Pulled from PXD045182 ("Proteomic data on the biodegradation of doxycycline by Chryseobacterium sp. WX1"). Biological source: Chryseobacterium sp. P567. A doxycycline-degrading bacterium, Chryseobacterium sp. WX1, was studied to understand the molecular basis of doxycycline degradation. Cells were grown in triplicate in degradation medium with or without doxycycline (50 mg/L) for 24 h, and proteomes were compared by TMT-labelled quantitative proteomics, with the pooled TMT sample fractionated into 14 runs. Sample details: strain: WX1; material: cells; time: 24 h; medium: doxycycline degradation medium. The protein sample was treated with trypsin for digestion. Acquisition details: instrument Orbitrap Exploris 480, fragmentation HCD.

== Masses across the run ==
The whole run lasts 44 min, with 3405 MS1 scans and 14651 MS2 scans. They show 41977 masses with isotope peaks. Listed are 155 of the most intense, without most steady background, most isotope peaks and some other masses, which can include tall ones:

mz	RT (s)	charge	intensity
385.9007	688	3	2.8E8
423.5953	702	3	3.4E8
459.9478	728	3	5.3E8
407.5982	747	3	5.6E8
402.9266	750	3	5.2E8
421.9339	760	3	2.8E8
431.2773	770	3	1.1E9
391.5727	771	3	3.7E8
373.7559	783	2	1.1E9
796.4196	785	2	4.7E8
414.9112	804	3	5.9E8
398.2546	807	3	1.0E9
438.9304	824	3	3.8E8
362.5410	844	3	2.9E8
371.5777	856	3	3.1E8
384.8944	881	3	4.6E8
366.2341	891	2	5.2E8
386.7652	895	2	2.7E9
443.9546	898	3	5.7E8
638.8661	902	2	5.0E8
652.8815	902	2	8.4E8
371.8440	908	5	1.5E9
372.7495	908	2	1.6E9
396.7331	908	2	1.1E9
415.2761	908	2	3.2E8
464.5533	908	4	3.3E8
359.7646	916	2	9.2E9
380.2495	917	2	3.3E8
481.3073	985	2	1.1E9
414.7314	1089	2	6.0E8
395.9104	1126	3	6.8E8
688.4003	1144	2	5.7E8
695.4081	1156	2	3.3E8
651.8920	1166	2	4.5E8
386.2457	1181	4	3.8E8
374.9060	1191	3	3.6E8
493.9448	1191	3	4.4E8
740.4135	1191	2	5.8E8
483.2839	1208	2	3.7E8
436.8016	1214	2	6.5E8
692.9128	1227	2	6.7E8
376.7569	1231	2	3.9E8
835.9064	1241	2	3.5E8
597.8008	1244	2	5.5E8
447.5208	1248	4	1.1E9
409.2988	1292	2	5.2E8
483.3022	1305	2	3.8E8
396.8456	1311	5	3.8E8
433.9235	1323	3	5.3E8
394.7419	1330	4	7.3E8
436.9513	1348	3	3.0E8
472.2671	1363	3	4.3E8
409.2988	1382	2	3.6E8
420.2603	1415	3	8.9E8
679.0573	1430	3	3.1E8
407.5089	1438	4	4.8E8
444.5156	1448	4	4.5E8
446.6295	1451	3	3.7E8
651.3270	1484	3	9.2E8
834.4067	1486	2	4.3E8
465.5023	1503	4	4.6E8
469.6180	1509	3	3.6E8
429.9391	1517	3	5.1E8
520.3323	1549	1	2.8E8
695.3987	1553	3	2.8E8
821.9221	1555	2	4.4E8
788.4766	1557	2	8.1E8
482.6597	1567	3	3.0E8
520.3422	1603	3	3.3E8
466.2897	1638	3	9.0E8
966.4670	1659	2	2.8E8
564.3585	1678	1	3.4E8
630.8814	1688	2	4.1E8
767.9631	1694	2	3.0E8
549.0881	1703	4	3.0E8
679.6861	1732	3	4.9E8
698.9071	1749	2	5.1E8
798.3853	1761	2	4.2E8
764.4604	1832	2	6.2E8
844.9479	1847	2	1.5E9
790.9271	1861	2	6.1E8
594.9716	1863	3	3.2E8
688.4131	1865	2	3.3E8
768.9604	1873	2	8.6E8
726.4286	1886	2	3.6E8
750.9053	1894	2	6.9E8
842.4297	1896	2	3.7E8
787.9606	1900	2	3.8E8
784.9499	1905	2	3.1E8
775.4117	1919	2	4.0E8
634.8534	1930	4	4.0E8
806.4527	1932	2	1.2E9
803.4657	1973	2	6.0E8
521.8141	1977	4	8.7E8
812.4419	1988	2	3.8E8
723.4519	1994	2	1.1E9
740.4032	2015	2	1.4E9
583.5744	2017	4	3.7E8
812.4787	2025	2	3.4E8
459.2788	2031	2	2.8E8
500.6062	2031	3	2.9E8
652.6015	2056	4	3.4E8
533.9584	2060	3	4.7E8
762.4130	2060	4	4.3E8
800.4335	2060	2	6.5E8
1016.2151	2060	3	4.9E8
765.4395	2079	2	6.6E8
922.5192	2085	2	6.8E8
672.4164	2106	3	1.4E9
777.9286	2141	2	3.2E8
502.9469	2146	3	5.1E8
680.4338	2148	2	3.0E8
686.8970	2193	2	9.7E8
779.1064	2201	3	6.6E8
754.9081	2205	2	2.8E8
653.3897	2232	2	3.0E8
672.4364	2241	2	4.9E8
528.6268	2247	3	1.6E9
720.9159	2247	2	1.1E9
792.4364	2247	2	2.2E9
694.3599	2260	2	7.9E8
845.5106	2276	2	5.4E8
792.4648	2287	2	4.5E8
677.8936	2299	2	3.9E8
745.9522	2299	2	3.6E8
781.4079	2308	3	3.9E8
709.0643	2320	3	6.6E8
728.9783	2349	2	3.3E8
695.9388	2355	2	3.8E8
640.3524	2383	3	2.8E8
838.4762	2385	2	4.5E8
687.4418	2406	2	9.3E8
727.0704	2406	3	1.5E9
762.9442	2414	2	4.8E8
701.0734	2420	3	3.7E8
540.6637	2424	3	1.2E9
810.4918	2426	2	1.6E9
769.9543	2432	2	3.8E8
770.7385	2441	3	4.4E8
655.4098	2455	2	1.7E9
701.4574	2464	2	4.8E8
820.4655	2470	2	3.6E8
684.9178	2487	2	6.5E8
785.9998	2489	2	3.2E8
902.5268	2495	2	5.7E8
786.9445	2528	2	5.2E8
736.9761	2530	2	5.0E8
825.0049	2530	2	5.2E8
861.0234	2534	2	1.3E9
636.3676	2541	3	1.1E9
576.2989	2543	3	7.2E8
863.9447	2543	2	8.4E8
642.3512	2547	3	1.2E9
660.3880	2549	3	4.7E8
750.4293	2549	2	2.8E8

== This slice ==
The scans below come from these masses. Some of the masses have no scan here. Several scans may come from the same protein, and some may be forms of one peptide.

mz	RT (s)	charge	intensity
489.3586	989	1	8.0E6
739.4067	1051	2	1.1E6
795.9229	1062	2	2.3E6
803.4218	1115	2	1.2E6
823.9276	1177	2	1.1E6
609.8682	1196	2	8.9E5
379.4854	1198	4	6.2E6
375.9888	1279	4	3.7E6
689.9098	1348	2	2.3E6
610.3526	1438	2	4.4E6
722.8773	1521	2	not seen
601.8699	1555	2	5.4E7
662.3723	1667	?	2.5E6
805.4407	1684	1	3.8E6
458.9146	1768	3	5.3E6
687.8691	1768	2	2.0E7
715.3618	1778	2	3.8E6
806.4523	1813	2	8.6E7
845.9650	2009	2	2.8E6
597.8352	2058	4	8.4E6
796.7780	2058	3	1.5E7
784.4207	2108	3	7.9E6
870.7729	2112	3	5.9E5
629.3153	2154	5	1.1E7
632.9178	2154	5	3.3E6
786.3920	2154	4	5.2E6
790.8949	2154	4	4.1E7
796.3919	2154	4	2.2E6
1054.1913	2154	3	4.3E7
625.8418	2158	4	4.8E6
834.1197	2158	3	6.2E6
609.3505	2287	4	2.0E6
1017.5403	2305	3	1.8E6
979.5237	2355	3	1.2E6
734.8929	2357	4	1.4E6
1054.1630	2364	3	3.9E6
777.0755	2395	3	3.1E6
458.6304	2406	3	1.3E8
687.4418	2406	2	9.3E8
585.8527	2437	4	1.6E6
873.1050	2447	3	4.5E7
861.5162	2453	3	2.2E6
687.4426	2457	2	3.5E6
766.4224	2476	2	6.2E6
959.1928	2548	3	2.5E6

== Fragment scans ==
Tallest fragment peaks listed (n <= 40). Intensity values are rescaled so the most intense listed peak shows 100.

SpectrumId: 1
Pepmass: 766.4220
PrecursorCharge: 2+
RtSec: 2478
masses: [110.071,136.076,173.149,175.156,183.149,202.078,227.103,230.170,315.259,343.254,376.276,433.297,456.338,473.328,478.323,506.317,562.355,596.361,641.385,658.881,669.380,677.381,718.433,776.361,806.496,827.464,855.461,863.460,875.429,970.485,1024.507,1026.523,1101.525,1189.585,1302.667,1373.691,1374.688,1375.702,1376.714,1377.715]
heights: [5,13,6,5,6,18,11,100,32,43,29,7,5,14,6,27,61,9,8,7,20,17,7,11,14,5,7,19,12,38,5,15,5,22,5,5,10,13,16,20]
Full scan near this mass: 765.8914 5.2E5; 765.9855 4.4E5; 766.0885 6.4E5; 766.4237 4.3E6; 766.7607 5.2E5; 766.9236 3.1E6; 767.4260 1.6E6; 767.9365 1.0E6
Ranking: {"[TMT6plex]-IYYWDWK[TMT6plex]": "99%"}
Labelled peaks: 376.276 y1, 562.355 y2, 677.381 y3, 863.460 y4, 1026.523 y5, 1189.585 y6, 343.254 b1, 506.317 b2, 669.380 b3, 855.461 b4, 970.485 b5, 315.259 a1, 478.323 a2, 641.385 a3, 827.464 a4, 136.076 imm Y, 230.170 cleaved tag

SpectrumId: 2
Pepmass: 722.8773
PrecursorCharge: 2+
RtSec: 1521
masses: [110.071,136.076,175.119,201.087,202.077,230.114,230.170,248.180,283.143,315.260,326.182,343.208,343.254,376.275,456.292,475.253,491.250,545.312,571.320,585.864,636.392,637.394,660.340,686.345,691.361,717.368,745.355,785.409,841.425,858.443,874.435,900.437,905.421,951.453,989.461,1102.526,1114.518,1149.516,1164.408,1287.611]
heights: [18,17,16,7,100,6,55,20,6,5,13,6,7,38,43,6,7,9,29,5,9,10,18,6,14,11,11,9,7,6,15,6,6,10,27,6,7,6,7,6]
Ranking: {"[TMT6plex]-LSDDVN[Deamidated]DLPAR": "99%"}
Labelled peaks: 175.119 y1, 343.208 y3, 456.292 y4, 571.320 y5, 686.345 y6, 785.409 y7, 900.437 y8, 343.254 b1, 545.312 b3, 660.340 b4, 874.435 b6, 989.461 b7, 326.182 y3-NH3, 315.260 a1, 230.170 cleaved tag

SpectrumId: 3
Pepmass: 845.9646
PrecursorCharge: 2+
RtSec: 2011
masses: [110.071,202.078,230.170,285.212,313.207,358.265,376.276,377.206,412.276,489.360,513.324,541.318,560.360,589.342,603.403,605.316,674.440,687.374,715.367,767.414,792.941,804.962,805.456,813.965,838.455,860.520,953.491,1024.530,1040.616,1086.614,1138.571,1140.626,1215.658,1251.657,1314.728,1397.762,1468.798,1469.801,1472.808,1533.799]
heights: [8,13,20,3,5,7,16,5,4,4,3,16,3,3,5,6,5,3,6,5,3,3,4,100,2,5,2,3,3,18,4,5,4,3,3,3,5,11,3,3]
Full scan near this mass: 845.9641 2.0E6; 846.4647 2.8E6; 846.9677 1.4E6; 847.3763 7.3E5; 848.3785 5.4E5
Ranking: {"[TMT6plex]-M[Oxidation]VEPEWANIK[TMT6plex]": "99%"}
Labelled peaks: 376.276 y1, 489.360 y2, 603.403 y3, 674.440 y4, 860.520 y5, 1086.614 y7, 1215.658 y8, 1314.728 y9, 377.206 b1, 605.316 b3, 358.265 y1-H2O, 412.276 b2-CH4SO, 541.318 b3-CH4SO, 767.414 b5-CH4SO, 953.491 b6-CH4SO, 1024.530 b7-CH4SO, 1138.571 b8-CH4SO, 1251.657 b9-CH4SO, 813.965 parent-CH4SO++, 230.170 cleaved tag

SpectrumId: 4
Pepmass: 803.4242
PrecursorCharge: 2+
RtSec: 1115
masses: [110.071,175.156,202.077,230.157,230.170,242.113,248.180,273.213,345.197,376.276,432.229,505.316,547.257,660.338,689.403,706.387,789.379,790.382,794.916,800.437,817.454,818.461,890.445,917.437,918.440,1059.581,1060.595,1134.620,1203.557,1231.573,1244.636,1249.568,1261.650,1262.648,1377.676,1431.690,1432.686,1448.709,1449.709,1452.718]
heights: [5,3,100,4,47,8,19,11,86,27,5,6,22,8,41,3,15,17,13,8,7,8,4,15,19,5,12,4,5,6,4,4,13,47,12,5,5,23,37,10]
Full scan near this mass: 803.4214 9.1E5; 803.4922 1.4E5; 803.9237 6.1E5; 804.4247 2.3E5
Ranking: {"[TMT6plex]-N[Deamidated]SDLEQPSEK[TMT6plex]": "99%"}
Labelled peaks: 376.276 y1, 505.316 y2, 689.403 y4, 817.454 y5, 1059.581 y7, 1261.650 y9, 345.197 b1, 432.229 b2, 547.257 b3, 660.338 b4, 789.379 b5, 917.437 b6, 800.437 y5-NH3, 1244.636 y9-NH3, 794.916 parent-NH3++, 230.170 cleaved tag

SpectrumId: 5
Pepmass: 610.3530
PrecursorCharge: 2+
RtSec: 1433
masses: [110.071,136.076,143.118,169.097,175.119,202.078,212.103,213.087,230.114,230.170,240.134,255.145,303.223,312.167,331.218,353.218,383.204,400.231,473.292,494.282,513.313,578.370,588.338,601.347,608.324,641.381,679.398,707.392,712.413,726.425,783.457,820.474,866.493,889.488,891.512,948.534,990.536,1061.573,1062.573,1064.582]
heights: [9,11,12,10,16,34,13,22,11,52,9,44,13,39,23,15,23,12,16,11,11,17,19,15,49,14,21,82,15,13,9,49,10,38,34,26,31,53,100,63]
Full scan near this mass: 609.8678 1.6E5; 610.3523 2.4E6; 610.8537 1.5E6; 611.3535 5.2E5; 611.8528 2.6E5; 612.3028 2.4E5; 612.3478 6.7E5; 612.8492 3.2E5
Ranking: {"[TMT6plex]-TYNVIAGPR": "99%"}
Labelled peaks: 175.119 y1, 400.231 y4, 513.313 y5, 726.425 y7, 889.488 y8, 331.218 b1, 494.282 b2, 608.324 b3, 707.392 b4, 820.474 b5, 891.512 b6, 948.534 b7, 255.145 y2-NH3, 312.167 y3-NH3, 383.204 y4-NH3, 303.223 a1, 679.398 a4, 601.347 parent-H2O++, 136.076 imm Y, 230.170 cleaved tag

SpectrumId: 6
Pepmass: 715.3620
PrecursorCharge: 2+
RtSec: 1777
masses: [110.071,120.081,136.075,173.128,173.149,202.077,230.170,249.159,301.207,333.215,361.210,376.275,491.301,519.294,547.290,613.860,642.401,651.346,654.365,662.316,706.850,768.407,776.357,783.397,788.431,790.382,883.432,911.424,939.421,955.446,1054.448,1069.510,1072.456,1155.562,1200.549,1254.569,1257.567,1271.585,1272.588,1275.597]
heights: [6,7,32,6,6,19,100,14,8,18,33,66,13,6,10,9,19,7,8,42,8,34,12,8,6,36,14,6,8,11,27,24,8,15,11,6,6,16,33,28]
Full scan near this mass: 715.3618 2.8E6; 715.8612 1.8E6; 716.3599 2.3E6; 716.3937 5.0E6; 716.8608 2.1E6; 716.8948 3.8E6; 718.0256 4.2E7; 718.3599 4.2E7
Ranking: {"[TMT6plex]-MWDNYDK[TMT6plex]": "99%"}
Labelled peaks: 376.275 y1, 491.301 y2, 654.365 y3, 768.407 y4, 883.432 y5, 1069.510 y6, 361.210 b1, 547.290 b2, 662.316 b3, 776.357 b4, 939.421 b5, 1054.448 b6, 333.215 a1, 519.294 a2, 911.424 a5, 706.850 parent-NH3++, 136.075 imm Y, 230.170 cleaved tag

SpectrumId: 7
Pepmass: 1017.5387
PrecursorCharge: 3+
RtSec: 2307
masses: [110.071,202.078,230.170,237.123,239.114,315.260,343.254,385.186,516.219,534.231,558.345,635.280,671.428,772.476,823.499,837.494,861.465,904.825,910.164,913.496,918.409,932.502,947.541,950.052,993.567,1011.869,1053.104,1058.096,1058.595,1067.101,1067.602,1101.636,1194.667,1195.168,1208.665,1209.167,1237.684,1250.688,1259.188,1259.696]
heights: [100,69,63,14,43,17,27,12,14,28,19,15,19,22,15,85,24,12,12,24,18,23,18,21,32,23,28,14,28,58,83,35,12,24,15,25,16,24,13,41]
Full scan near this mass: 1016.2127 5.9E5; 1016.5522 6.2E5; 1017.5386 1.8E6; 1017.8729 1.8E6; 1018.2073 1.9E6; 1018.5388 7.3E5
Ranking: {"[TMT6plex]-LGGTITLTDASGK[TMT6plex]PQSFPWTHTYN": "99%"}
Labelled peaks: 534.231 y4, 635.280 y5, 918.409 y7, 343.254 b1, 558.345 b4, 671.428 b5, 772.476 b6, 1101.636 b9, 1259.696 b11, 837.494 b13++, 950.052 b15++, 993.567 b16++, 1067.101 b17++, 1208.665 b19++, 1259.188 b20++, 516.219 y4-H2O, 1058.096 b17-H2O++, 1058.595 b17-NH3++, 1250.688 b20-NH3++, 315.260 a1, 1011.869 parent-NH3+++, 239.114 internal-TH, 385.186 internal-PWT, 110.071 imm H, 230.170 cleaved tag, 1067.602 b17++ isotope, 1209.167 b19++ isotope

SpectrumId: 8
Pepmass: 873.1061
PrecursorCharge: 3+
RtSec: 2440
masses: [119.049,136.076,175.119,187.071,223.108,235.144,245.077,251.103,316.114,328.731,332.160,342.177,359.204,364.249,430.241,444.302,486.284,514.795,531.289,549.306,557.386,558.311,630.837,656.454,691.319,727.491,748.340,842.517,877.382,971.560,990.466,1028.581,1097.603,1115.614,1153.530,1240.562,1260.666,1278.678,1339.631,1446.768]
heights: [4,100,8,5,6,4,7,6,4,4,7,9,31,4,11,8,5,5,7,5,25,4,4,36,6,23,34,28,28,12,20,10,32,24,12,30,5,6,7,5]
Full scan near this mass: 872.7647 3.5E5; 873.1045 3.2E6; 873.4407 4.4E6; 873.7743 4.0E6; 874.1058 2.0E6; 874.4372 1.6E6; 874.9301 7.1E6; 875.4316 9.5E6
Ranking: {"[TMT6plex]-TLLVADEGSYVSYLEGC[Carbamidomethyl]TAPSR": "85%", "[TMT6plex]-TLVIADEGSYVSYLEGC[Carbamidomethyl]TAPSR": "15%"}
More than one peptide fits the precursor and some of the fragments.
Labelled peaks, taking the likeliest candidate: 175.119 y1, 359.204 y3, 430.241 y4, 531.289 y5, 691.319 y6, 748.340 y7, 877.382 y8, 990.466 y9, 1153.530 y10, 1240.562 y11, 1339.631 y12, 444.302 b2, 557.386 b3, 656.454 b4, 727.491 b5, 842.517 b6, 971.560 b7, 1028.581 b8, 1115.614 b9, 1278.678 b10, 342.177 y3-NH3, 1097.603 b9-H2O, 1260.666 b10-H2O, 1446.768 b12-H2O, 187.071 internal-AD, 223.108 internal-SY-CO, 245.077 internal-DE, 251.103 internal-SY, 316.114 internal-ADE, 136.076 imm Y

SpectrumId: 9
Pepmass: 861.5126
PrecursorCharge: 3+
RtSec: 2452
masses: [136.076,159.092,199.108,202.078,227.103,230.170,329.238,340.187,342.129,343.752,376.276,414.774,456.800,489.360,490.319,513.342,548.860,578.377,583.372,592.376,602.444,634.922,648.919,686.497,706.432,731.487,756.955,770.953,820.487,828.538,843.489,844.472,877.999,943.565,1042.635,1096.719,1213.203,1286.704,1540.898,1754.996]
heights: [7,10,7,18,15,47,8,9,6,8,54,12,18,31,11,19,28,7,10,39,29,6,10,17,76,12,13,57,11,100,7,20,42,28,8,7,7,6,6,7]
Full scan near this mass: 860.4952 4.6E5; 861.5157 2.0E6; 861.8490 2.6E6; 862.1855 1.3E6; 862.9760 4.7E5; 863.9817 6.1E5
Ranking: {"[TMT6plex]-VK[TMT6plex]PELASLDEVDPELLK[TMT6plex]": "99%"}
Labelled peaks: 376.276 y1, 489.360 y2, 602.444 y3, 731.487 y4, 828.538 y5, 414.774 y5++, 943.565 y6, 1042.635 y7, 1286.704 y9, 329.238 b1, 686.497 b2, 343.752 b2++, 456.800 b4++, 513.342 b5++, 1096.719 b6, 548.860 b6++, 592.376 b7++, 648.919 b8++, 706.432 b9++, 1540.898 b10, 770.953 b10++, 820.487 b11++, 1754.996 b12, 877.999 b12++, 583.372 b7-H2O++, 199.108 internal-PE-CO, 227.103 internal-PE, 340.187 internal-PEL, 342.129 internal-DPE, 230.170 cleaved tag

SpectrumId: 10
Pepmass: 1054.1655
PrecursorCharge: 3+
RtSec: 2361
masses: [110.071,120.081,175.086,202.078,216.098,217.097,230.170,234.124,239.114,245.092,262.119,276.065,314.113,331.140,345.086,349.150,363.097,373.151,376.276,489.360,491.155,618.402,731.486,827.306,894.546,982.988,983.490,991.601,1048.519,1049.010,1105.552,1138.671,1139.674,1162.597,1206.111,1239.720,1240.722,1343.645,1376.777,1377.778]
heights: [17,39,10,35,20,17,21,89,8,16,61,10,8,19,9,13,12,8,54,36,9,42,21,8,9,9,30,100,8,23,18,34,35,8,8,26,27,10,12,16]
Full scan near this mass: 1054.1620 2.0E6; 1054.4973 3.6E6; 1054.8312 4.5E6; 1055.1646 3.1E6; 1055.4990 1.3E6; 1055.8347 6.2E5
Ranking: {"NFSQC[Carbamidomethyl]DSLLMGNEC[Carbamidomethyl]GAHTFPYIEIK[TMT6plex]": "99%"}
Labelled peaks: 376.276 y1, 489.360 y2, 618.402 y3, 731.486 y4, 894.546 y5, 991.601 y6, 1138.671 y7, 1239.720 y8, 1376.777 y9, 982.988 y15++, 1048.519 y16++, 262.119 b2, 349.150 b3, 245.092 b2-NH3, 331.140 b3-H2O, 234.124 a2, 216.098 internal-SQ, 239.114 internal-HT, 276.065 internal-C[Carbamidomethyl]D, 345.086 internal-C[Carbamidomethyl]DS-H2O, 363.097 internal-C[Carbamidomethyl]DS, 491.155 internal-SQC[Carbamidomethyl]D, 110.071 imm H, 120.081 imm F, 230.170 cleaved tag, 1139.674 y7 isotope, 1240.722 y8 isotope, 1377.778 y9 isotope

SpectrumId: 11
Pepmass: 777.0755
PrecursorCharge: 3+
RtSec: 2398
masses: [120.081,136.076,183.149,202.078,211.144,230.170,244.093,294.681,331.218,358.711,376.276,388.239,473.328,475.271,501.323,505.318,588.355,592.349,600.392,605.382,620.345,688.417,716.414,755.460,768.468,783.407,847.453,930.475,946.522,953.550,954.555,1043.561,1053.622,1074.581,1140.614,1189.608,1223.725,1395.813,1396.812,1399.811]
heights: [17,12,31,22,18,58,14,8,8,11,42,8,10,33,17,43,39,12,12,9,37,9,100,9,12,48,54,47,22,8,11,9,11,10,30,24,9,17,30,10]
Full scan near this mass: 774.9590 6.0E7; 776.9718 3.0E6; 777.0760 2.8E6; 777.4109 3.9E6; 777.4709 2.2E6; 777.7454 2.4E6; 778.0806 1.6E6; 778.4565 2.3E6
Ranking: {"[TMT6plex]-SSALQMVQDPIFYDEK[TMT6plex]": "99%"}
Labelled peaks: 376.276 y1, 505.318 y2, 620.345 y3, 783.407 y4, 930.475 y5, 1043.561 y6, 1140.614 y7, 475.271 b3, 588.355 b4, 716.414 b5, 847.453 b6, 946.522 b7, 1074.581 b8, 1189.608 b9, 688.417 a5, 183.149 internal-PI-CO, 211.144 internal-PI, 244.093 internal-QD, 120.081 imm F, 136.076 imm Y, 230.170 cleaved tag

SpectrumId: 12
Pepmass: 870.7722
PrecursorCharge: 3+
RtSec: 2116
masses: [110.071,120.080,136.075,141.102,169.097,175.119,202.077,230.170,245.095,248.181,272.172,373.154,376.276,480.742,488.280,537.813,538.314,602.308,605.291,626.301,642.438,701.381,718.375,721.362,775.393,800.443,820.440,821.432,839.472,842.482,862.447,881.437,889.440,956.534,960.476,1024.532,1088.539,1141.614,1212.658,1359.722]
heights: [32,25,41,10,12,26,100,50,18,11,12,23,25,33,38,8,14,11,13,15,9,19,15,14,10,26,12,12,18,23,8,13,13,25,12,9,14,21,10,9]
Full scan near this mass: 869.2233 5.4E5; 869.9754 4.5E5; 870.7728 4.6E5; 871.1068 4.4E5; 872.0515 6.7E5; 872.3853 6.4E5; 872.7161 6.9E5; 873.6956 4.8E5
Ranking: {"[TMT6plex]-M[Oxidation]NNLGNAQYFAGQGVVVAQMPR": "99%"}
Labelled peaks: 175.119 y1, 272.172 y2, 602.308 y5, 701.381 y6, 800.443 y7, 956.534 y9, 1141.614 y11, 1212.658 y12, 1359.722 y13, 605.291 b3, 718.375 b4, 775.393 b5, 889.440 b6, 960.476 b7, 1088.539 b8, 1024.532 b8-CH4SO, 120.080 imm F, 136.075 imm Y, 230.170 cleaved tag

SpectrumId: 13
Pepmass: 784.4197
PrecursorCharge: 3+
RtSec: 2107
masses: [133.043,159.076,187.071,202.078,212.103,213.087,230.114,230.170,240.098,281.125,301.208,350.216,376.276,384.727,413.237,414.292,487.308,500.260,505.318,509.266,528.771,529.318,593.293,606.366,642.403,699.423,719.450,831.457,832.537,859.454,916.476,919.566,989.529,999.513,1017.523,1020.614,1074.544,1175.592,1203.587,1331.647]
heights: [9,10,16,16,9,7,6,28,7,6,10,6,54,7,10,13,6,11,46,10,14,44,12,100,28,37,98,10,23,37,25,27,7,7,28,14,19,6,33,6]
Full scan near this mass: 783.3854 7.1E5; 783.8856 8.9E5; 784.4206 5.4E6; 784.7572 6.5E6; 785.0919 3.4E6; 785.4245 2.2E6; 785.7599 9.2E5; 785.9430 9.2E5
Ranking: {"[TMT6plex]-AIDLGC[Carbamidomethyl]GTGEQTSILTEK[TMT6plex]": "99%"}
Labelled peaks: 376.276 y1, 505.318 y2, 606.366 y3, 719.450 y4, 832.537 y5, 919.566 y6, 1020.614 y7, 301.208 b1, 414.292 b2, 529.318 b3, 642.403 b4, 699.423 b5, 859.454 b6, 916.476 b7, 1017.523 b8, 1074.544 b9, 1203.587 b10, 1331.647 b11, 487.308 y2-H2O, 999.513 b8-H2O, 831.457 a6, 989.529 a8, 1175.592 a10, 159.076 internal-GT, 187.071 internal-GE, 212.103 internal-QT-H2O, 230.114 internal-QT, 133.043 imm C(cam), 230.170 cleaved tag

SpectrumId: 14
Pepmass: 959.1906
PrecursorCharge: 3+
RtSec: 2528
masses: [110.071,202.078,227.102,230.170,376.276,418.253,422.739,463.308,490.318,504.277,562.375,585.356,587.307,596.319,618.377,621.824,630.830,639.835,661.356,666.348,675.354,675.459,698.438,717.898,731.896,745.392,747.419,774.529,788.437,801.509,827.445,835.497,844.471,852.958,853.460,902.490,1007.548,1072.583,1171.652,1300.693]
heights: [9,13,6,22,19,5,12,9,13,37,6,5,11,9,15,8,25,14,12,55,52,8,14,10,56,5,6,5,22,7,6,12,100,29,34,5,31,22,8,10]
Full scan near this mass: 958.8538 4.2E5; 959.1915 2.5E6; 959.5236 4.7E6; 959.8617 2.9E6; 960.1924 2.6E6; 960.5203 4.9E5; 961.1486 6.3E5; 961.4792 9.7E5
Ranking: {"[TMT6plex]-IGQGLHGDPSSALLEVLDPEQNK[TMT6plex]": "99%"}
Labelled peaks: 376.276 y1, 490.318 y2, 618.377 y3, 747.419 y4, 844.471 y5, 422.739 y5++, 1072.583 y7, 1171.652 y8, 1300.693 y9, 585.356 b4, 698.438 b5, 835.497 b6, 418.253 b6++, 1007.548 b8, 504.277 b8++, 596.319 b10++, 639.835 b11++, 675.354 b12++, 731.896 b13++, 788.437 b14++, 852.958 b15++, 902.490 b16++, 827.445 y5-NH3, 630.830 b11-H2O++, 666.348 b12-H2O++, 227.102 internal-PE, 110.071 imm H, 230.170 cleaved tag, 853.460 b15++ isotope

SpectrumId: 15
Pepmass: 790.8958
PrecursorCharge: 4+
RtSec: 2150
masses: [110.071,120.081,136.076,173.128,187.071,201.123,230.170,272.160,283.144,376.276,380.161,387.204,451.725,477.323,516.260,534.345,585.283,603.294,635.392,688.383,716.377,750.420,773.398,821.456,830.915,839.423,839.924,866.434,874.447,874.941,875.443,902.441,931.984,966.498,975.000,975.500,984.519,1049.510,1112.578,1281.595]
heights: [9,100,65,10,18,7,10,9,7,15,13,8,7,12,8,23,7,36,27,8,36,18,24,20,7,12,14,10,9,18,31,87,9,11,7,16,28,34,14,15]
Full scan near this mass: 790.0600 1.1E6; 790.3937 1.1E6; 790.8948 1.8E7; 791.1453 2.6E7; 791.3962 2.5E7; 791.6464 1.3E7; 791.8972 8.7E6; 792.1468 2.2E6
Ranking: {"[TMT6plex]-GDNSIGEFYSIAVTNNHQYADTGTK[TMT6plex]": "99%"}
Labelled peaks: 376.276 y1, 477.323 y2, 534.345 y3, 635.392 y4, 750.420 y5, 821.456 y6, 984.519 y7, 1112.578 y8, 839.423 y13++, 874.941 y14++, 975.000 y16++, 516.260 b3, 603.294 b4, 716.377 b5, 773.398 b6, 902.441 b7, 1049.510 b8, 830.915 y13-NH3++, 866.434 y14-NH3++, 585.283 b4-H2O, 1281.595 b10-H2O, 688.383 a5, 874.447 a7, 173.128 internal-SI-CO, 187.071 internal-GE, 201.123 internal-SI, 272.160 internal-SIA, 110.071 imm H, 120.081 imm F, 136.076 imm Y, 230.170 cleaved tag, 839.924 y13++ isotope, 875.443 y14++ isotope, 975.500 y16++ isotope

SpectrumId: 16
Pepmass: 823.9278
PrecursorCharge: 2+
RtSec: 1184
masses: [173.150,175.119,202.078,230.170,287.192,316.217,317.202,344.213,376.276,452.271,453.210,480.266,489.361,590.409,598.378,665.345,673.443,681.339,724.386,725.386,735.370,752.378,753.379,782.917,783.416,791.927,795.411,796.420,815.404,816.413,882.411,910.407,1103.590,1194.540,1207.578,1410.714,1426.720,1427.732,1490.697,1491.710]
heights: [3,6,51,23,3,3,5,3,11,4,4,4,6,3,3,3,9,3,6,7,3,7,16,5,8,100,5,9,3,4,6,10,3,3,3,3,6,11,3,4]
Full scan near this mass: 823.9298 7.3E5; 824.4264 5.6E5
Ranking: {"[TMT6plex]-SYSNNDM[Oxidation]TLK[TMT6plex]": "90%"}
Labelled peaks: 376.276 y1, 489.361 y2, 590.409 y3, 317.202 b1, 480.266 b2, 681.339 b4, 910.407 b6, 673.443 y4-CH4SO, 1103.590 y8-CH4SO, 1207.578 b9-CH4SO, 452.271 a2, 882.411 a6, 791.927 parent-CH4SO++, 815.404 parent-NH3++, 230.170 cleaved tag

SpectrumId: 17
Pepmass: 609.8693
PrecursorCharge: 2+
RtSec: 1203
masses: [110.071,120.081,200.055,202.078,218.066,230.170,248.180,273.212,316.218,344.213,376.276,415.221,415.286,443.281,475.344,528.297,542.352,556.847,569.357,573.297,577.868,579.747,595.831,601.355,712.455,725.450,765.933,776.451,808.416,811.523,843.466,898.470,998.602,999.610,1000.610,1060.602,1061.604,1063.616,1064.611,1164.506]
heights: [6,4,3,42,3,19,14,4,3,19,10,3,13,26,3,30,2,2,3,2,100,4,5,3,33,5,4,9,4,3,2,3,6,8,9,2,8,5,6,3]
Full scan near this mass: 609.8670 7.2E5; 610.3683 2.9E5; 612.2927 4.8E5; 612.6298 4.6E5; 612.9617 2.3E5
Ranking: {"[TMT6plex]-NVPGM[Oxidation]VK[TMT6plex]": "95%"}
Labelled peaks: 376.276 y1, 475.344 y2, 776.451 y5, 344.213 b1, 443.281 b2, 843.466 b6, 712.455 y5-CH4SO, 811.523 y6-CH4SO, 316.218 a1, 415.286 a2, 577.868 parent-CH4SO++, 601.355 parent-NH3++, 230.170 cleaved tag

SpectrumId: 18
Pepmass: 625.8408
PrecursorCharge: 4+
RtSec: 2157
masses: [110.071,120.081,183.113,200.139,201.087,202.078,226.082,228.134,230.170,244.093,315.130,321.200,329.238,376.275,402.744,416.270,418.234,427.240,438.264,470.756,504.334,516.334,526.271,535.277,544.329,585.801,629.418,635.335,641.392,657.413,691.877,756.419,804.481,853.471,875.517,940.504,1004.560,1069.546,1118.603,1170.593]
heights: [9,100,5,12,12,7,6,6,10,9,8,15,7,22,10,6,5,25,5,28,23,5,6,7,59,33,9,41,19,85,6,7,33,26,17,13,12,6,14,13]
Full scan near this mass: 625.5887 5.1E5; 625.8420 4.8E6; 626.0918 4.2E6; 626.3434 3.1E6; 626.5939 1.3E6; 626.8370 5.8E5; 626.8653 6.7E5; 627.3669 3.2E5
Ranking: {"[TMT6plex]-VSQLFAENIVTESPDHQK[TMT6plex]": "90%", "[TMT6plex]-VSQIFAENIVTESPDHQK[TMT6plex]": "10%"}
Mass alone cannot separate the I and L versions.
Labelled peaks, taking the likeliest candidate: 376.275 y1, 504.334 y2, 641.392 y3, 321.200 y3++, 756.419 y4, 853.471 y5, 427.240 y5++, 940.504 y6, 470.756 y6++, 1069.546 y7, 535.277 y7++, 1170.593 y8, 585.801 y8++, 635.335 y9++, 691.877 y10++, 329.238 b1, 416.270 b2, 544.329 b3, 657.413 b4, 804.481 b5, 875.517 b6, 1004.560 b7, 1118.603 b8, 418.234 y5-H2O++, 526.271 y7-H2O++, 516.334 a3, 629.418 a4, 200.139 internal-NI-CO, 201.087 internal-AE, 226.082 internal-EN-H2O, 228.134 internal-NI, 244.093 internal-EN, 315.130 internal-AEN, 110.071 imm H, 120.081 imm F, 230.170 cleaved tag

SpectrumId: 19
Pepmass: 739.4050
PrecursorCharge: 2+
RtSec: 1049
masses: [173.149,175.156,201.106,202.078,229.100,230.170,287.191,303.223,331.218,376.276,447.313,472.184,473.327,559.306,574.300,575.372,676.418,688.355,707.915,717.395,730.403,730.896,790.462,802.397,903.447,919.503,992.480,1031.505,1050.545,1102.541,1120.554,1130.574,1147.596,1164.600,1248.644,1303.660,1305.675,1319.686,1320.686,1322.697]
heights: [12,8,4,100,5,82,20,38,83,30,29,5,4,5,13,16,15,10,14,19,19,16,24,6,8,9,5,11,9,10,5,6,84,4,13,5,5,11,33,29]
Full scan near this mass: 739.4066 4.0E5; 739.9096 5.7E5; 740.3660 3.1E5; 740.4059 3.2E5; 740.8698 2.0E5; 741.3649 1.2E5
Ranking: {"[TMT6plex]-TPMENTQAK[TMT6plex]": "99%"}
Labelled peaks: 376.276 y1, 447.313 y2, 575.372 y3, 676.418 y4, 790.462 y5, 919.503 y6, 1050.545 y7, 1147.596 y8, 574.300 y8++, 331.218 b1, 559.306 b3, 688.355 b4, 802.397 b5, 903.447 b6, 1031.505 b7, 1102.541 b8, 1130.574 y8-NH3, 303.223 a1, 730.403 parent-H2O++, 730.896 parent-NH3++, 201.106 internal-PM-CO, 229.100 internal-PM, 472.184 internal-PMEN, 230.170 cleaved tag

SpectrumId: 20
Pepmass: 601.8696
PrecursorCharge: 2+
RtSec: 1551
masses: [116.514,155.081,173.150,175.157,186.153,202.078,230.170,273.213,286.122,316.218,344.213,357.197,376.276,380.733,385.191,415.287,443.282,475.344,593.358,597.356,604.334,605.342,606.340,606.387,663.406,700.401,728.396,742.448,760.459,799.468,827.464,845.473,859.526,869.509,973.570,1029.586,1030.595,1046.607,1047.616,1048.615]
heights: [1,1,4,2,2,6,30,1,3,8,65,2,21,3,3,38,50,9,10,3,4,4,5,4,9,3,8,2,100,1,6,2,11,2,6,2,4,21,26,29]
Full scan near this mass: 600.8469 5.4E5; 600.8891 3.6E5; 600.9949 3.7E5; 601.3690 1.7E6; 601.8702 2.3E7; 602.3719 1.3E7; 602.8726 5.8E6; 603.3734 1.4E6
Against scan 17, this peptide measures about 16.00 Da lighter. The peaks in common include scan 17's b1, b2, y1 and y2. Shifted by that mass: scan 17's b6 to 827.464, y5 to 760.459.
Ranking: {"[TMT6plex]-NVPGMVK[TMT6plex]": "99%"}
Labelled peaks: 376.276 y1, 475.344 y2, 606.387 y3, 663.406 y4, 760.459 y5, 380.733 y5++, 859.526 y6, 344.213 b1, 443.282 b2, 597.356 b4, 728.396 b5, 827.464 b6, 316.218 a1, 415.287 a2, 700.401 a5, 799.468 a6, 593.358 parent-NH3++, 155.081 internal-PG, 286.122 internal-PGM, 385.191 internal-VPGM, 230.170 cleaved tag

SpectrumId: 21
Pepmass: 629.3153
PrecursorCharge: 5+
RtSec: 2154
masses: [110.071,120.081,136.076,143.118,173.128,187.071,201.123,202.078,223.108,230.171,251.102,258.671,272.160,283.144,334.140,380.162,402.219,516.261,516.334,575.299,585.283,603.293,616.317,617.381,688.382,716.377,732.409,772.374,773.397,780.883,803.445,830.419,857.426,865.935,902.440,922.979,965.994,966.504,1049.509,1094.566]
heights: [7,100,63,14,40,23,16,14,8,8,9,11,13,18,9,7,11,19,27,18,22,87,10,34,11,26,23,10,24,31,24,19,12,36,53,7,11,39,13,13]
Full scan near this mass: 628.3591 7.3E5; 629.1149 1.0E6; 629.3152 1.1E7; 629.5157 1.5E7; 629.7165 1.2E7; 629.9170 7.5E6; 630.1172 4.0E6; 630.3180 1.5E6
Relative to scan 15, the neutral mass is about 18.01 Da lighter. The peaks in common include that scan's b3, b4, b5, b6, b7 and b8. Shifted by that mass: that scan's y3 to 516.334, y4 to 617.381, y5 to 732.409, y6 to 803.445, y7 to 966.504.
Ranking: {"[TMT6plex]-GDNSIGEFYSIAVTNNHQYADTGT[Dehydrated]K[TMT6plex]": "85%"}
Labelled peaks: 516.334 y3, 258.671 y3++, 617.381 y4, 732.409 y5, 803.445 y6, 966.504 y7, 1094.566 y8, 616.317 y9++, 780.883 y12++, 830.419 y13++, 865.935 y14++, 965.994 y16++, 402.219 b2, 516.261 b3, 603.293 b4, 716.377 b5, 773.397 b6, 902.440 b7, 1049.509 b8, 772.374 y12-NH3++, 857.426 y14-NH3++, 585.283 b4-H2O, 575.299 a4, 688.382 a5, 173.128 internal-SI-CO, 187.071 internal-GE, 201.123 internal-SI, 223.108 internal-YS-CO, 251.102 internal-YS, 272.160 internal-SIA, 334.140 internal-GEF, 110.071 imm H, 120.081 imm F, 136.076 imm Y, 230.171 cleaved tag

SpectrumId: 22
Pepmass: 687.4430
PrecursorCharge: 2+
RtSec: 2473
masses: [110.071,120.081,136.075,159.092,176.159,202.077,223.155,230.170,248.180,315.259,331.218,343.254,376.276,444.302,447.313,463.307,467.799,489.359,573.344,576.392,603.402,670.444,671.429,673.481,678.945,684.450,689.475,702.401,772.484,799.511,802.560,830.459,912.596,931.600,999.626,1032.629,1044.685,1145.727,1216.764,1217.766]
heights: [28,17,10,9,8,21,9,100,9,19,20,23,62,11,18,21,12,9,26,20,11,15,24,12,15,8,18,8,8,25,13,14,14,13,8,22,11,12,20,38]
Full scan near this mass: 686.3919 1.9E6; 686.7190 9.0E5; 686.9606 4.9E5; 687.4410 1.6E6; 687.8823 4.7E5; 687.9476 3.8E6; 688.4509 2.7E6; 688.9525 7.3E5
Ranking: {"[TMT6plex]-ISLLDNLK[TMT6plex]": "90%", "[TMT6plex]-TLVLNDLK[TMT6plex]": "5%"}
More than one peptide fits the precursor and some of the fragments.
Labelled peaks, taking the likeliest candidate: 376.276 y1, 489.359 y2, 603.402 y3, 343.254 b1, 315.259 a1, 230.170 cleaved tag

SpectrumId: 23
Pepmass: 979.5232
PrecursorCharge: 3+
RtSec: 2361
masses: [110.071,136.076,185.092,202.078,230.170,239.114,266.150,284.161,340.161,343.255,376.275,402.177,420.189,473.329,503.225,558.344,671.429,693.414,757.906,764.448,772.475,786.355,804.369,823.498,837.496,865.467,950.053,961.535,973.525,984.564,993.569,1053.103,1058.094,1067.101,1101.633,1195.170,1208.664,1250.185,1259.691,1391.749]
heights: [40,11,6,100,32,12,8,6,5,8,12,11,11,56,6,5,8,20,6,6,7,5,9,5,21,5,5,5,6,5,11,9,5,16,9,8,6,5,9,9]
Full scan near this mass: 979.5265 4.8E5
Compared with scan 7, the neutral mass is about 114.05 Da lighter. The peaks in common include that scan's b6, b9, b11, b13++, b15++, b16++, b17++ and b19++. Moved by the same mass: scan 7's y4 to 420.189 (y3 here), y7 to 804.369 (y6 here).
Ranking: {"[TMT6plex]-LGGTITLTDASGK[TMT6plex]PQSFPWTHTY": "99%"}
Labelled peaks: 420.189 y3, 804.369 y6, 343.255 b1, 558.344 b4, 671.429 b5, 772.475 b6, 1101.633 b9, 1259.691 b11, 837.496 b13++, 950.053 b15++, 993.569 b16++, 1067.101 b17++, 1208.664 b19++, 402.177 y3-H2O, 503.225 y4-H2O, 786.355 y6-H2O, 984.564 b16-H2O++, 1058.094 b17-H2O++, 1250.185 b20-H2O++, 973.525 parent-H2O+++, 239.114 internal-TH, 340.161 internal-THT, 110.071 imm H, 136.076 imm Y, 230.170 cleaved tag

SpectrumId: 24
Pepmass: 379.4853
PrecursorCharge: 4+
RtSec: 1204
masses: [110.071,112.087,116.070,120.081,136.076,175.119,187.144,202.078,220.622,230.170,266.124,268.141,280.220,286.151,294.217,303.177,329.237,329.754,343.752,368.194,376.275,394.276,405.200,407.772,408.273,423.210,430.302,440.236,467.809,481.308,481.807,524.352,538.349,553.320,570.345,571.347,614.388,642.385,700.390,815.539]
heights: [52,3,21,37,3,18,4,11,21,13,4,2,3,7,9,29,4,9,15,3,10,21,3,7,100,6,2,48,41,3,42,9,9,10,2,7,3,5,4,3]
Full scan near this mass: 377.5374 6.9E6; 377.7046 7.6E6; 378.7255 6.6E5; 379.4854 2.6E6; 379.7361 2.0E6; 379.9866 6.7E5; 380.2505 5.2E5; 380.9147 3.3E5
Ranking: {"[TMT6plex]-K[TMT6plex]VEFIHQR": "99%"}
Labelled peaks: 175.119 y1, 303.177 y2, 440.236 y3, 220.622 y3++, 553.320 y4, 700.390 y5, 294.217 b1++, 343.752 b2++, 815.539 b3, 408.273 b3++, 481.807 b4++, 538.349 b5++, 286.151 y2-NH3, 423.210 y3-NH3, 266.124 internal-HQ, 110.071 imm H, 112.087 imm R-NH3, 120.081 imm F, 230.170 cleaved tag

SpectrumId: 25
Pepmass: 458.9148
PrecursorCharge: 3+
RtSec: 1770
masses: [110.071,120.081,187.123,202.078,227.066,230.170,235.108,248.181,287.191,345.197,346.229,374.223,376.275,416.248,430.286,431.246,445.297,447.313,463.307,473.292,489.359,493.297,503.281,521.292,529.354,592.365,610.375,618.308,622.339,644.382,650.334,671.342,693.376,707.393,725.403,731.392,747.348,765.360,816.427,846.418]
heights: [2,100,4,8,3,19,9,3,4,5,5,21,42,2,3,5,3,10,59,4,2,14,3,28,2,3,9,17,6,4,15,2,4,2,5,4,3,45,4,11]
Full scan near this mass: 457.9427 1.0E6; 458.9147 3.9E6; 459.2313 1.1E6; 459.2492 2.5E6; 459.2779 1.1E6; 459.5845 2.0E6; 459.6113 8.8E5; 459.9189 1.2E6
Ranking: {"[TMT6plex]-GSFEDFSK[TMT6plex]": "99%"}
Labelled peaks: 376.275 y1, 463.307 y2, 610.375 y3, 725.403 y4, 287.191 b1, 374.223 b2, 521.292 b3, 650.334 b4, 765.360 b5, 445.297 y2-H2O, 592.365 y3-H2O, 707.393 y4-H2O, 503.281 b3-H2O, 747.348 b5-H2O, 346.229 a2, 493.297 a3, 622.339 a4, 235.108 internal-SF, 120.081 imm F, 230.170 cleaved tag

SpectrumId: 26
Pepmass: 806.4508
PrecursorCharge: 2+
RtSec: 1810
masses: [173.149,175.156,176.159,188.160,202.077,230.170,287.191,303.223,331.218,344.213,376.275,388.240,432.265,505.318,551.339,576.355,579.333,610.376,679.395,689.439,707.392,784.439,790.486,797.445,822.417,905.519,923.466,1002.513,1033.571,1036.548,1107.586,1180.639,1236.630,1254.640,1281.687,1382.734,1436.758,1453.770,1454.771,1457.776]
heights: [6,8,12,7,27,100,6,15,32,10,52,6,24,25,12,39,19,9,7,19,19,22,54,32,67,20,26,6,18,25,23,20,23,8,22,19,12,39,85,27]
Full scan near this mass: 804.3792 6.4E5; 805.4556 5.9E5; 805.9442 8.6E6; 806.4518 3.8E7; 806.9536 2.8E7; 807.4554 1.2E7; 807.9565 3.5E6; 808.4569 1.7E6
Ranking: {"[TMT6plex]-TTFQDTLAEK[TMT6plex]": "99%"}
Labelled peaks: 376.275 y1, 505.318 y2, 576.355 y3, 689.439 y4, 790.486 y5, 905.519 y6, 1033.571 y7, 1180.639 y8, 1281.687 y9, 331.218 b1, 432.265 b2, 579.333 b3, 707.392 b4, 822.417 b5, 923.466 b6, 1036.548 b7, 1107.586 b8, 1236.630 b9, 303.223 a1, 551.339 a3, 679.395 a4, 797.445 parent-H2O++, 230.170 cleaved tag

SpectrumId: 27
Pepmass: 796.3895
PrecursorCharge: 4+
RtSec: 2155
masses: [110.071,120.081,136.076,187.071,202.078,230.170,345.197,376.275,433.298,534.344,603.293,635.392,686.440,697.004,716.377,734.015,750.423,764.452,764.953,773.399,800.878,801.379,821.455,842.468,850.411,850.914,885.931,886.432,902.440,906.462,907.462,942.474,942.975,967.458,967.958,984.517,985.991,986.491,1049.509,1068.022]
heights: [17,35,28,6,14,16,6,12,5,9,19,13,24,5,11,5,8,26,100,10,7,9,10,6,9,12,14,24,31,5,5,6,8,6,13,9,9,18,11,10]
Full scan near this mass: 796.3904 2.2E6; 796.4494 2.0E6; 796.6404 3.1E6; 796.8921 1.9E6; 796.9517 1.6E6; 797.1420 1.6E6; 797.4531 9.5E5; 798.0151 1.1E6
Ranking: unknown

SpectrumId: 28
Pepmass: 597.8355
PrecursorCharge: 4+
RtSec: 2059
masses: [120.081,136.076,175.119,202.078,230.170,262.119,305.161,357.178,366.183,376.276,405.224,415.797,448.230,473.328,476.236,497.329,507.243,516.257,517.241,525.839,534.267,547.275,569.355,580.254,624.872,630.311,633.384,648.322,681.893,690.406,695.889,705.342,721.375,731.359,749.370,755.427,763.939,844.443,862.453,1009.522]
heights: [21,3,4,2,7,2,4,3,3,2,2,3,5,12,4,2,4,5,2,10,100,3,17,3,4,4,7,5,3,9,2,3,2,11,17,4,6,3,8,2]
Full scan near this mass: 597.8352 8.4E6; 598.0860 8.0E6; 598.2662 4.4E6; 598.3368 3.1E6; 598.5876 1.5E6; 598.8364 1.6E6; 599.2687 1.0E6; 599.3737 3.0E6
Ranking: {"[TMT6plex]-MDATTIFNQSGYK[TMT6plex]PK[TMT6plex]": "99%"}
Labelled peaks: 376.276 y1, 473.328 y2, 415.797 y3++, 497.329 y4++, 525.839 y5++, 569.355 y6++, 633.384 y7++, 690.406 y8++, 763.939 y9++, 476.236 b2, 547.275 b3, 648.322 b4, 749.370 b5, 862.453 b6, 1009.522 b7, 624.872 y7-NH3++, 681.893 y8-NH3++, 755.427 y9-NH3++, 630.311 b4-H2O, 731.359 b5-H2O, 844.443 b6-H2O, 721.375 a5, 262.119 internal-FN, 120.081 imm F, 136.076 imm Y, 230.170 cleaved tag

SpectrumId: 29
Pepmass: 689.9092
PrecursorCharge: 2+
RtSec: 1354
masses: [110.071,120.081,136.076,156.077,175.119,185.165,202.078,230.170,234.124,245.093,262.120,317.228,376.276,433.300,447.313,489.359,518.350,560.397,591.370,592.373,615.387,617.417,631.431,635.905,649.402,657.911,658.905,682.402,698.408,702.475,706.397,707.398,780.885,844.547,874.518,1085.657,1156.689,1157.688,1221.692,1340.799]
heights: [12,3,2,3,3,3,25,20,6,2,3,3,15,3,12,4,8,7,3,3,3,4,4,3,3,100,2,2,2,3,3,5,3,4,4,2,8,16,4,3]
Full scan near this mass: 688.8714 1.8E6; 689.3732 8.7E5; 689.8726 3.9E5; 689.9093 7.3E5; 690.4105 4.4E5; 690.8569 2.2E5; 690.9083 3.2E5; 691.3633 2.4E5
Ranking: {"[TMT6plex]-GM[Oxidation]TQVQLK[TMT6plex]": "70%"}
Labelled peaks: 376.276 y1, 489.359 y2, 617.417 y3, 844.547 y5, 698.408 b5-CH4SO, 657.911 parent-CH4SO++, 230.170 cleaved tag

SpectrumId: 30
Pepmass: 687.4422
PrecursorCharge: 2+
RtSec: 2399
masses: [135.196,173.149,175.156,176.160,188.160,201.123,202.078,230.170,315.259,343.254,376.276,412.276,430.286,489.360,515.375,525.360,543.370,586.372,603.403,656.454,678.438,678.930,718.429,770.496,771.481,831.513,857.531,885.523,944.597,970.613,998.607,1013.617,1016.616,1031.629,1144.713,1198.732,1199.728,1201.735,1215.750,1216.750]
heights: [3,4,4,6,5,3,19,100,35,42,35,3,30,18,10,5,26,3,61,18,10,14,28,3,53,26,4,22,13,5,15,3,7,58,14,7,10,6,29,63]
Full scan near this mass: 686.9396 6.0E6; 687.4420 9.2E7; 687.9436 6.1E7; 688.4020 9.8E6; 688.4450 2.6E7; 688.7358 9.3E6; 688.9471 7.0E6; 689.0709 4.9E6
Same precursor as scan 22. Recurring here: scan 22's b1, y1, y2 and y3.
Ranking: {"[TMT6plex]-ISLLDNLK[TMT6plex]": "99%"}
Labelled peaks: 376.276 y1, 489.360 y2, 603.403 y3, 718.429 y4, 831.513 y5, 944.597 y6, 1031.629 y7, 343.254 b1, 430.286 b2, 543.370 b3, 656.454 b4, 771.481 b5, 885.523 b6, 998.607 b7, 586.372 y3-NH3, 1013.617 y7-H2O, 412.276 b2-H2O, 525.360 b3-H2O, 315.259 a1, 515.375 a3, 857.531 a6, 970.613 a7, 678.438 parent-H2O++, 678.930 parent-NH3++, 201.123 internal-SL, 230.170 cleaved tag

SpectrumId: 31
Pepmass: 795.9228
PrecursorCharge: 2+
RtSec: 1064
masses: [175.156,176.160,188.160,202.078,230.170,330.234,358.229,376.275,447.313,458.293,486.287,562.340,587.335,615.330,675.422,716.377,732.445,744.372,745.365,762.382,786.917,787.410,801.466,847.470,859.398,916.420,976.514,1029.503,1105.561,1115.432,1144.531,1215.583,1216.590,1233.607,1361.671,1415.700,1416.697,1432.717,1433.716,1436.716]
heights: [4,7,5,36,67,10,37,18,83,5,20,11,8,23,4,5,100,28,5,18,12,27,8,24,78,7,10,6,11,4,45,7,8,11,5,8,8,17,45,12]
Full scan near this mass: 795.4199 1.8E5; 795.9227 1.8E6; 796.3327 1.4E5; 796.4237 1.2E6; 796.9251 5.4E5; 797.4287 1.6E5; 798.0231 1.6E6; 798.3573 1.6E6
Ranking: {"[TMT6plex]-QQEEN[Deamidated]GLDAK[TMT6plex]": "99%"}
Labelled peaks: 376.275 y1, 447.313 y2, 562.340 y3, 675.422 y4, 732.445 y5, 847.470 y6, 976.514 y7, 1105.561 y8, 1233.607 y9, 358.229 b1, 486.287 b2, 615.330 b3, 744.372 b4, 859.398 b5, 916.420 b6, 1029.503 b7, 1144.531 b8, 1216.590 y9-NH3, 330.234 a1, 458.293 a2, 587.335 a3, 716.377 a4, 786.917 parent-H2O++, 787.410 parent-NH3++, 230.170 cleaved tag

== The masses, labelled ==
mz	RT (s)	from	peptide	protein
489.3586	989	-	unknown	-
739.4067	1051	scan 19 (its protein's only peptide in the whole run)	[TMT6plex]-TPMENTQAK[TMT6plex]	msrB (rests on one peptide)
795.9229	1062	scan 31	[TMT6plex]-QQEEN[Deamidated]GLDAK[TMT6plex]	lon
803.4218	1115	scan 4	[TMT6plex]-N[Deamidated]SDLEQPSEK[TMT6plex]	lon
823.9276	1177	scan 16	[TMT6plex]-SYSNNDM[Oxidation]TLK[TMT6plex]	TonB-dependent siderophore receptor (A0A411DMP3)
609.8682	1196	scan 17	[TMT6plex]-NVPGM[Oxidation]VK[TMT6plex]	TonB-dependent siderophore receptor (A0A411DMP3)
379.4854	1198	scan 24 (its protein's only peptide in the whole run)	[TMT6plex]-K[TMT6plex]VEFIHQR	Uncharacterized protein (A0A4U8VU62) (rests on one peptide)
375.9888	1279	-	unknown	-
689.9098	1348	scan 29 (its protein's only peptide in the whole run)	[TMT6plex]-GM[Oxidation]TQVQLK[TMT6plex] (uncertain)	Polysaccharide export protein (A0A411DQV3), if the peptide is right (rests on one peptide)
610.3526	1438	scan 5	[TMT6plex]-TYNVIAGPR	Gliding motility protein GldM (A0A411DQ30)
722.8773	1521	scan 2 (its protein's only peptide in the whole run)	[TMT6plex]-LSDDVN[Deamidated]DLPAR	RagB/SusD family nutrient uptake outer membrane protein (A0A411DLF7) (rests on one peptide)
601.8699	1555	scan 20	[TMT6plex]-NVPGMVK[TMT6plex]	TonB-dependent siderophore receptor (A0A411DMP3)
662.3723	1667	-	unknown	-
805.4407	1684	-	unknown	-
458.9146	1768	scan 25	[TMT6plex]-GSFEDFSK[TMT6plex]	Lipocalin-like domain-containing protein (A0A411DIL8)
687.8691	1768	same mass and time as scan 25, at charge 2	[TMT6plex]-GSFEDFSK[TMT6plex]	Lipocalin-like domain-containing protein (A0A411DIL8)
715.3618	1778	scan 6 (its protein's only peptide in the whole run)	[TMT6plex]-MWDNYDK[TMT6plex]	DUF2235 domain-containing protein (A0A411DJB8) (rests on one peptide)
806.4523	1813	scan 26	[TMT6plex]-TTFQDTLAEK[TMT6plex]	sufB
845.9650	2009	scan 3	[TMT6plex]-M[Oxidation]VEPEWANIK[TMT6plex]	sufB
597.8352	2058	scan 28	[TMT6plex]-MDATTIFNQSGYK[TMT6plex]PK[TMT6plex]	Gliding motility protein GldB (A0A411DJD2)
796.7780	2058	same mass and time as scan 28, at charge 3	[TMT6plex]-MDATTIFNQSGYK[TMT6plex]PK[TMT6plex]	Gliding motility protein GldB (A0A411DJD2)
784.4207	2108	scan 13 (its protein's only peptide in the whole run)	[TMT6plex]-AIDLGC[Carbamidomethyl]GTGEQTSILTEK[TMT6plex]	Methyltransferase domain-containing protein (A0A411DTG7) (rests on one peptide)
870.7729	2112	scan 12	[TMT6plex]-M[Oxidation]NNLGNAQYFAGQGVVVAQMPR	TonB-dependent siderophore receptor (A0A411DMP3)
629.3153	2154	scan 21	[TMT6plex]-GDNSIGEFYSIAVTNNHQYADTGT[Dehydrated]K[TMT6plex]	sufB
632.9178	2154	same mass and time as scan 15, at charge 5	[TMT6plex]-GDNSIGEFYSIAVTNNHQYADTGTK[TMT6plex]	sufB
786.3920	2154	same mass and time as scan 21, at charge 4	[TMT6plex]-GDNSIGEFYSIAVTNNHQYADTGT[Dehydrated]K[TMT6plex]	sufB
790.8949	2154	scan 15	[TMT6plex]-GDNSIGEFYSIAVTNNHQYADTGTK[TMT6plex]	sufB
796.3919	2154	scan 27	unknown	-
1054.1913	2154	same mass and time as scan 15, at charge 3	[TMT6plex]-GDNSIGEFYSIAVTNNHQYADTGTK[TMT6plex]	sufB
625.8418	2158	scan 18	[TMT6plex]-VSQLFAENIVTESPDHQK[TMT6plex]	Gliding motility protein GldB (A0A411DJD2)
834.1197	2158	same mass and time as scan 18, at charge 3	[TMT6plex]-VSQLFAENIVTESPDHQK[TMT6plex]	Gliding motility protein GldB (A0A411DJD2)
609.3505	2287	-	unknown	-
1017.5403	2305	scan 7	[TMT6plex]-LGGTITLTDASGK[TMT6plex]PQSFPWTHTYN	Gliding motility protein GldM (A0A411DQ30)
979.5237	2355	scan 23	[TMT6plex]-LGGTITLTDASGK[TMT6plex]PQSFPWTHTY	Gliding motility protein GldM (A0A411DQ30)
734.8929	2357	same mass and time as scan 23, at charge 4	[TMT6plex]-LGGTITLTDASGK[TMT6plex]PQSFPWTHTY	Gliding motility protein GldM (A0A411DQ30)
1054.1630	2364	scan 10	NFSQC[Carbamidomethyl]DSLLMGNEC[Carbamidomethyl]GAHTFPYIEIK[TMT6plex]	sufB
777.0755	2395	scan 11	[TMT6plex]-SSALQMVQDPIFYDEK[TMT6plex]	Gliding motility protein GldB (A0A411DJD2)
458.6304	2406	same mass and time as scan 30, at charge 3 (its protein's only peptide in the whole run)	[TMT6plex]-ISLLDNLK[TMT6plex]	DUF3127 domain-containing protein (A0A411DS75) (rests on one peptide)
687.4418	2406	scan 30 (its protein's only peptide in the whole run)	[TMT6plex]-ISLLDNLK[TMT6plex]	DUF3127 domain-containing protein (A0A411DS75) (rests on one peptide)
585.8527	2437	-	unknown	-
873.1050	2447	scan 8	[TMT6plex]-TLLVADEGSYVSYLEGC[Carbamidomethyl]TAPSR	sufB
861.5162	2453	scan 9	[TMT6plex]-VK[TMT6plex]PELASLDEVDPELLK[TMT6plex]	sufB
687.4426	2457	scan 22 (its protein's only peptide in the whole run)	[TMT6plex]-ISLLDNLK[TMT6plex]	DUF3127 domain-containing protein (A0A411DS75) (rests on one peptide)
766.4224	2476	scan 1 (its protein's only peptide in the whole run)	[TMT6plex]-IYYWDWK[TMT6plex]	SMP-30/gluconolactonase/LRE family protein (A0ABM8KC06) (rests on one peptide)
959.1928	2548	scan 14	[TMT6plex]-IGQGLHGDPSSALLEVLDPEQNK[TMT6plex]	lon

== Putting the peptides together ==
- Scans 3, 8, 9, 10, 15, 21 and 26: 6 peptides of Fe-S cluster assembly protein SufB (sufB, A0A411DRQ0, Chryseobacterium indologenes). These scans cover residues 67-76, 93-109, 140-149, 225-246, 323-347 and 388-412 of its 482 residues.
- Scans 4, 14 and 31: 3 peptides of Lon protease (lon, A0A411DP11, Chryseobacterium indologenes). These scans cover residues 87-96, 457-479 and 540-549 of its 801 residues.
- Scans 5, 7 and 23: 3 peptides of Gliding motility protein GldM (EU348_15010, A0A411DQ30, Chryseobacterium indologenes). These scans cover residues 307-336 of its 530 residues.
- Scans 11, 18 and 28: 3 peptides of Gliding motility protein GldB (EU348_04440, A0A411DJD2, Chryseobacterium indologenes). These scans cover residues 144-159, 198-215 and 329-343 of its 345 residues.
- Scans 12, 16, 17 and 20: 3 peptides of TonB-dependent siderophore receptor (EU348_10515, A0A411DMP3, Chryseobacterium indologenes). These scans cover residues 166-172, 361-370 and 791-812 of its 822 residues.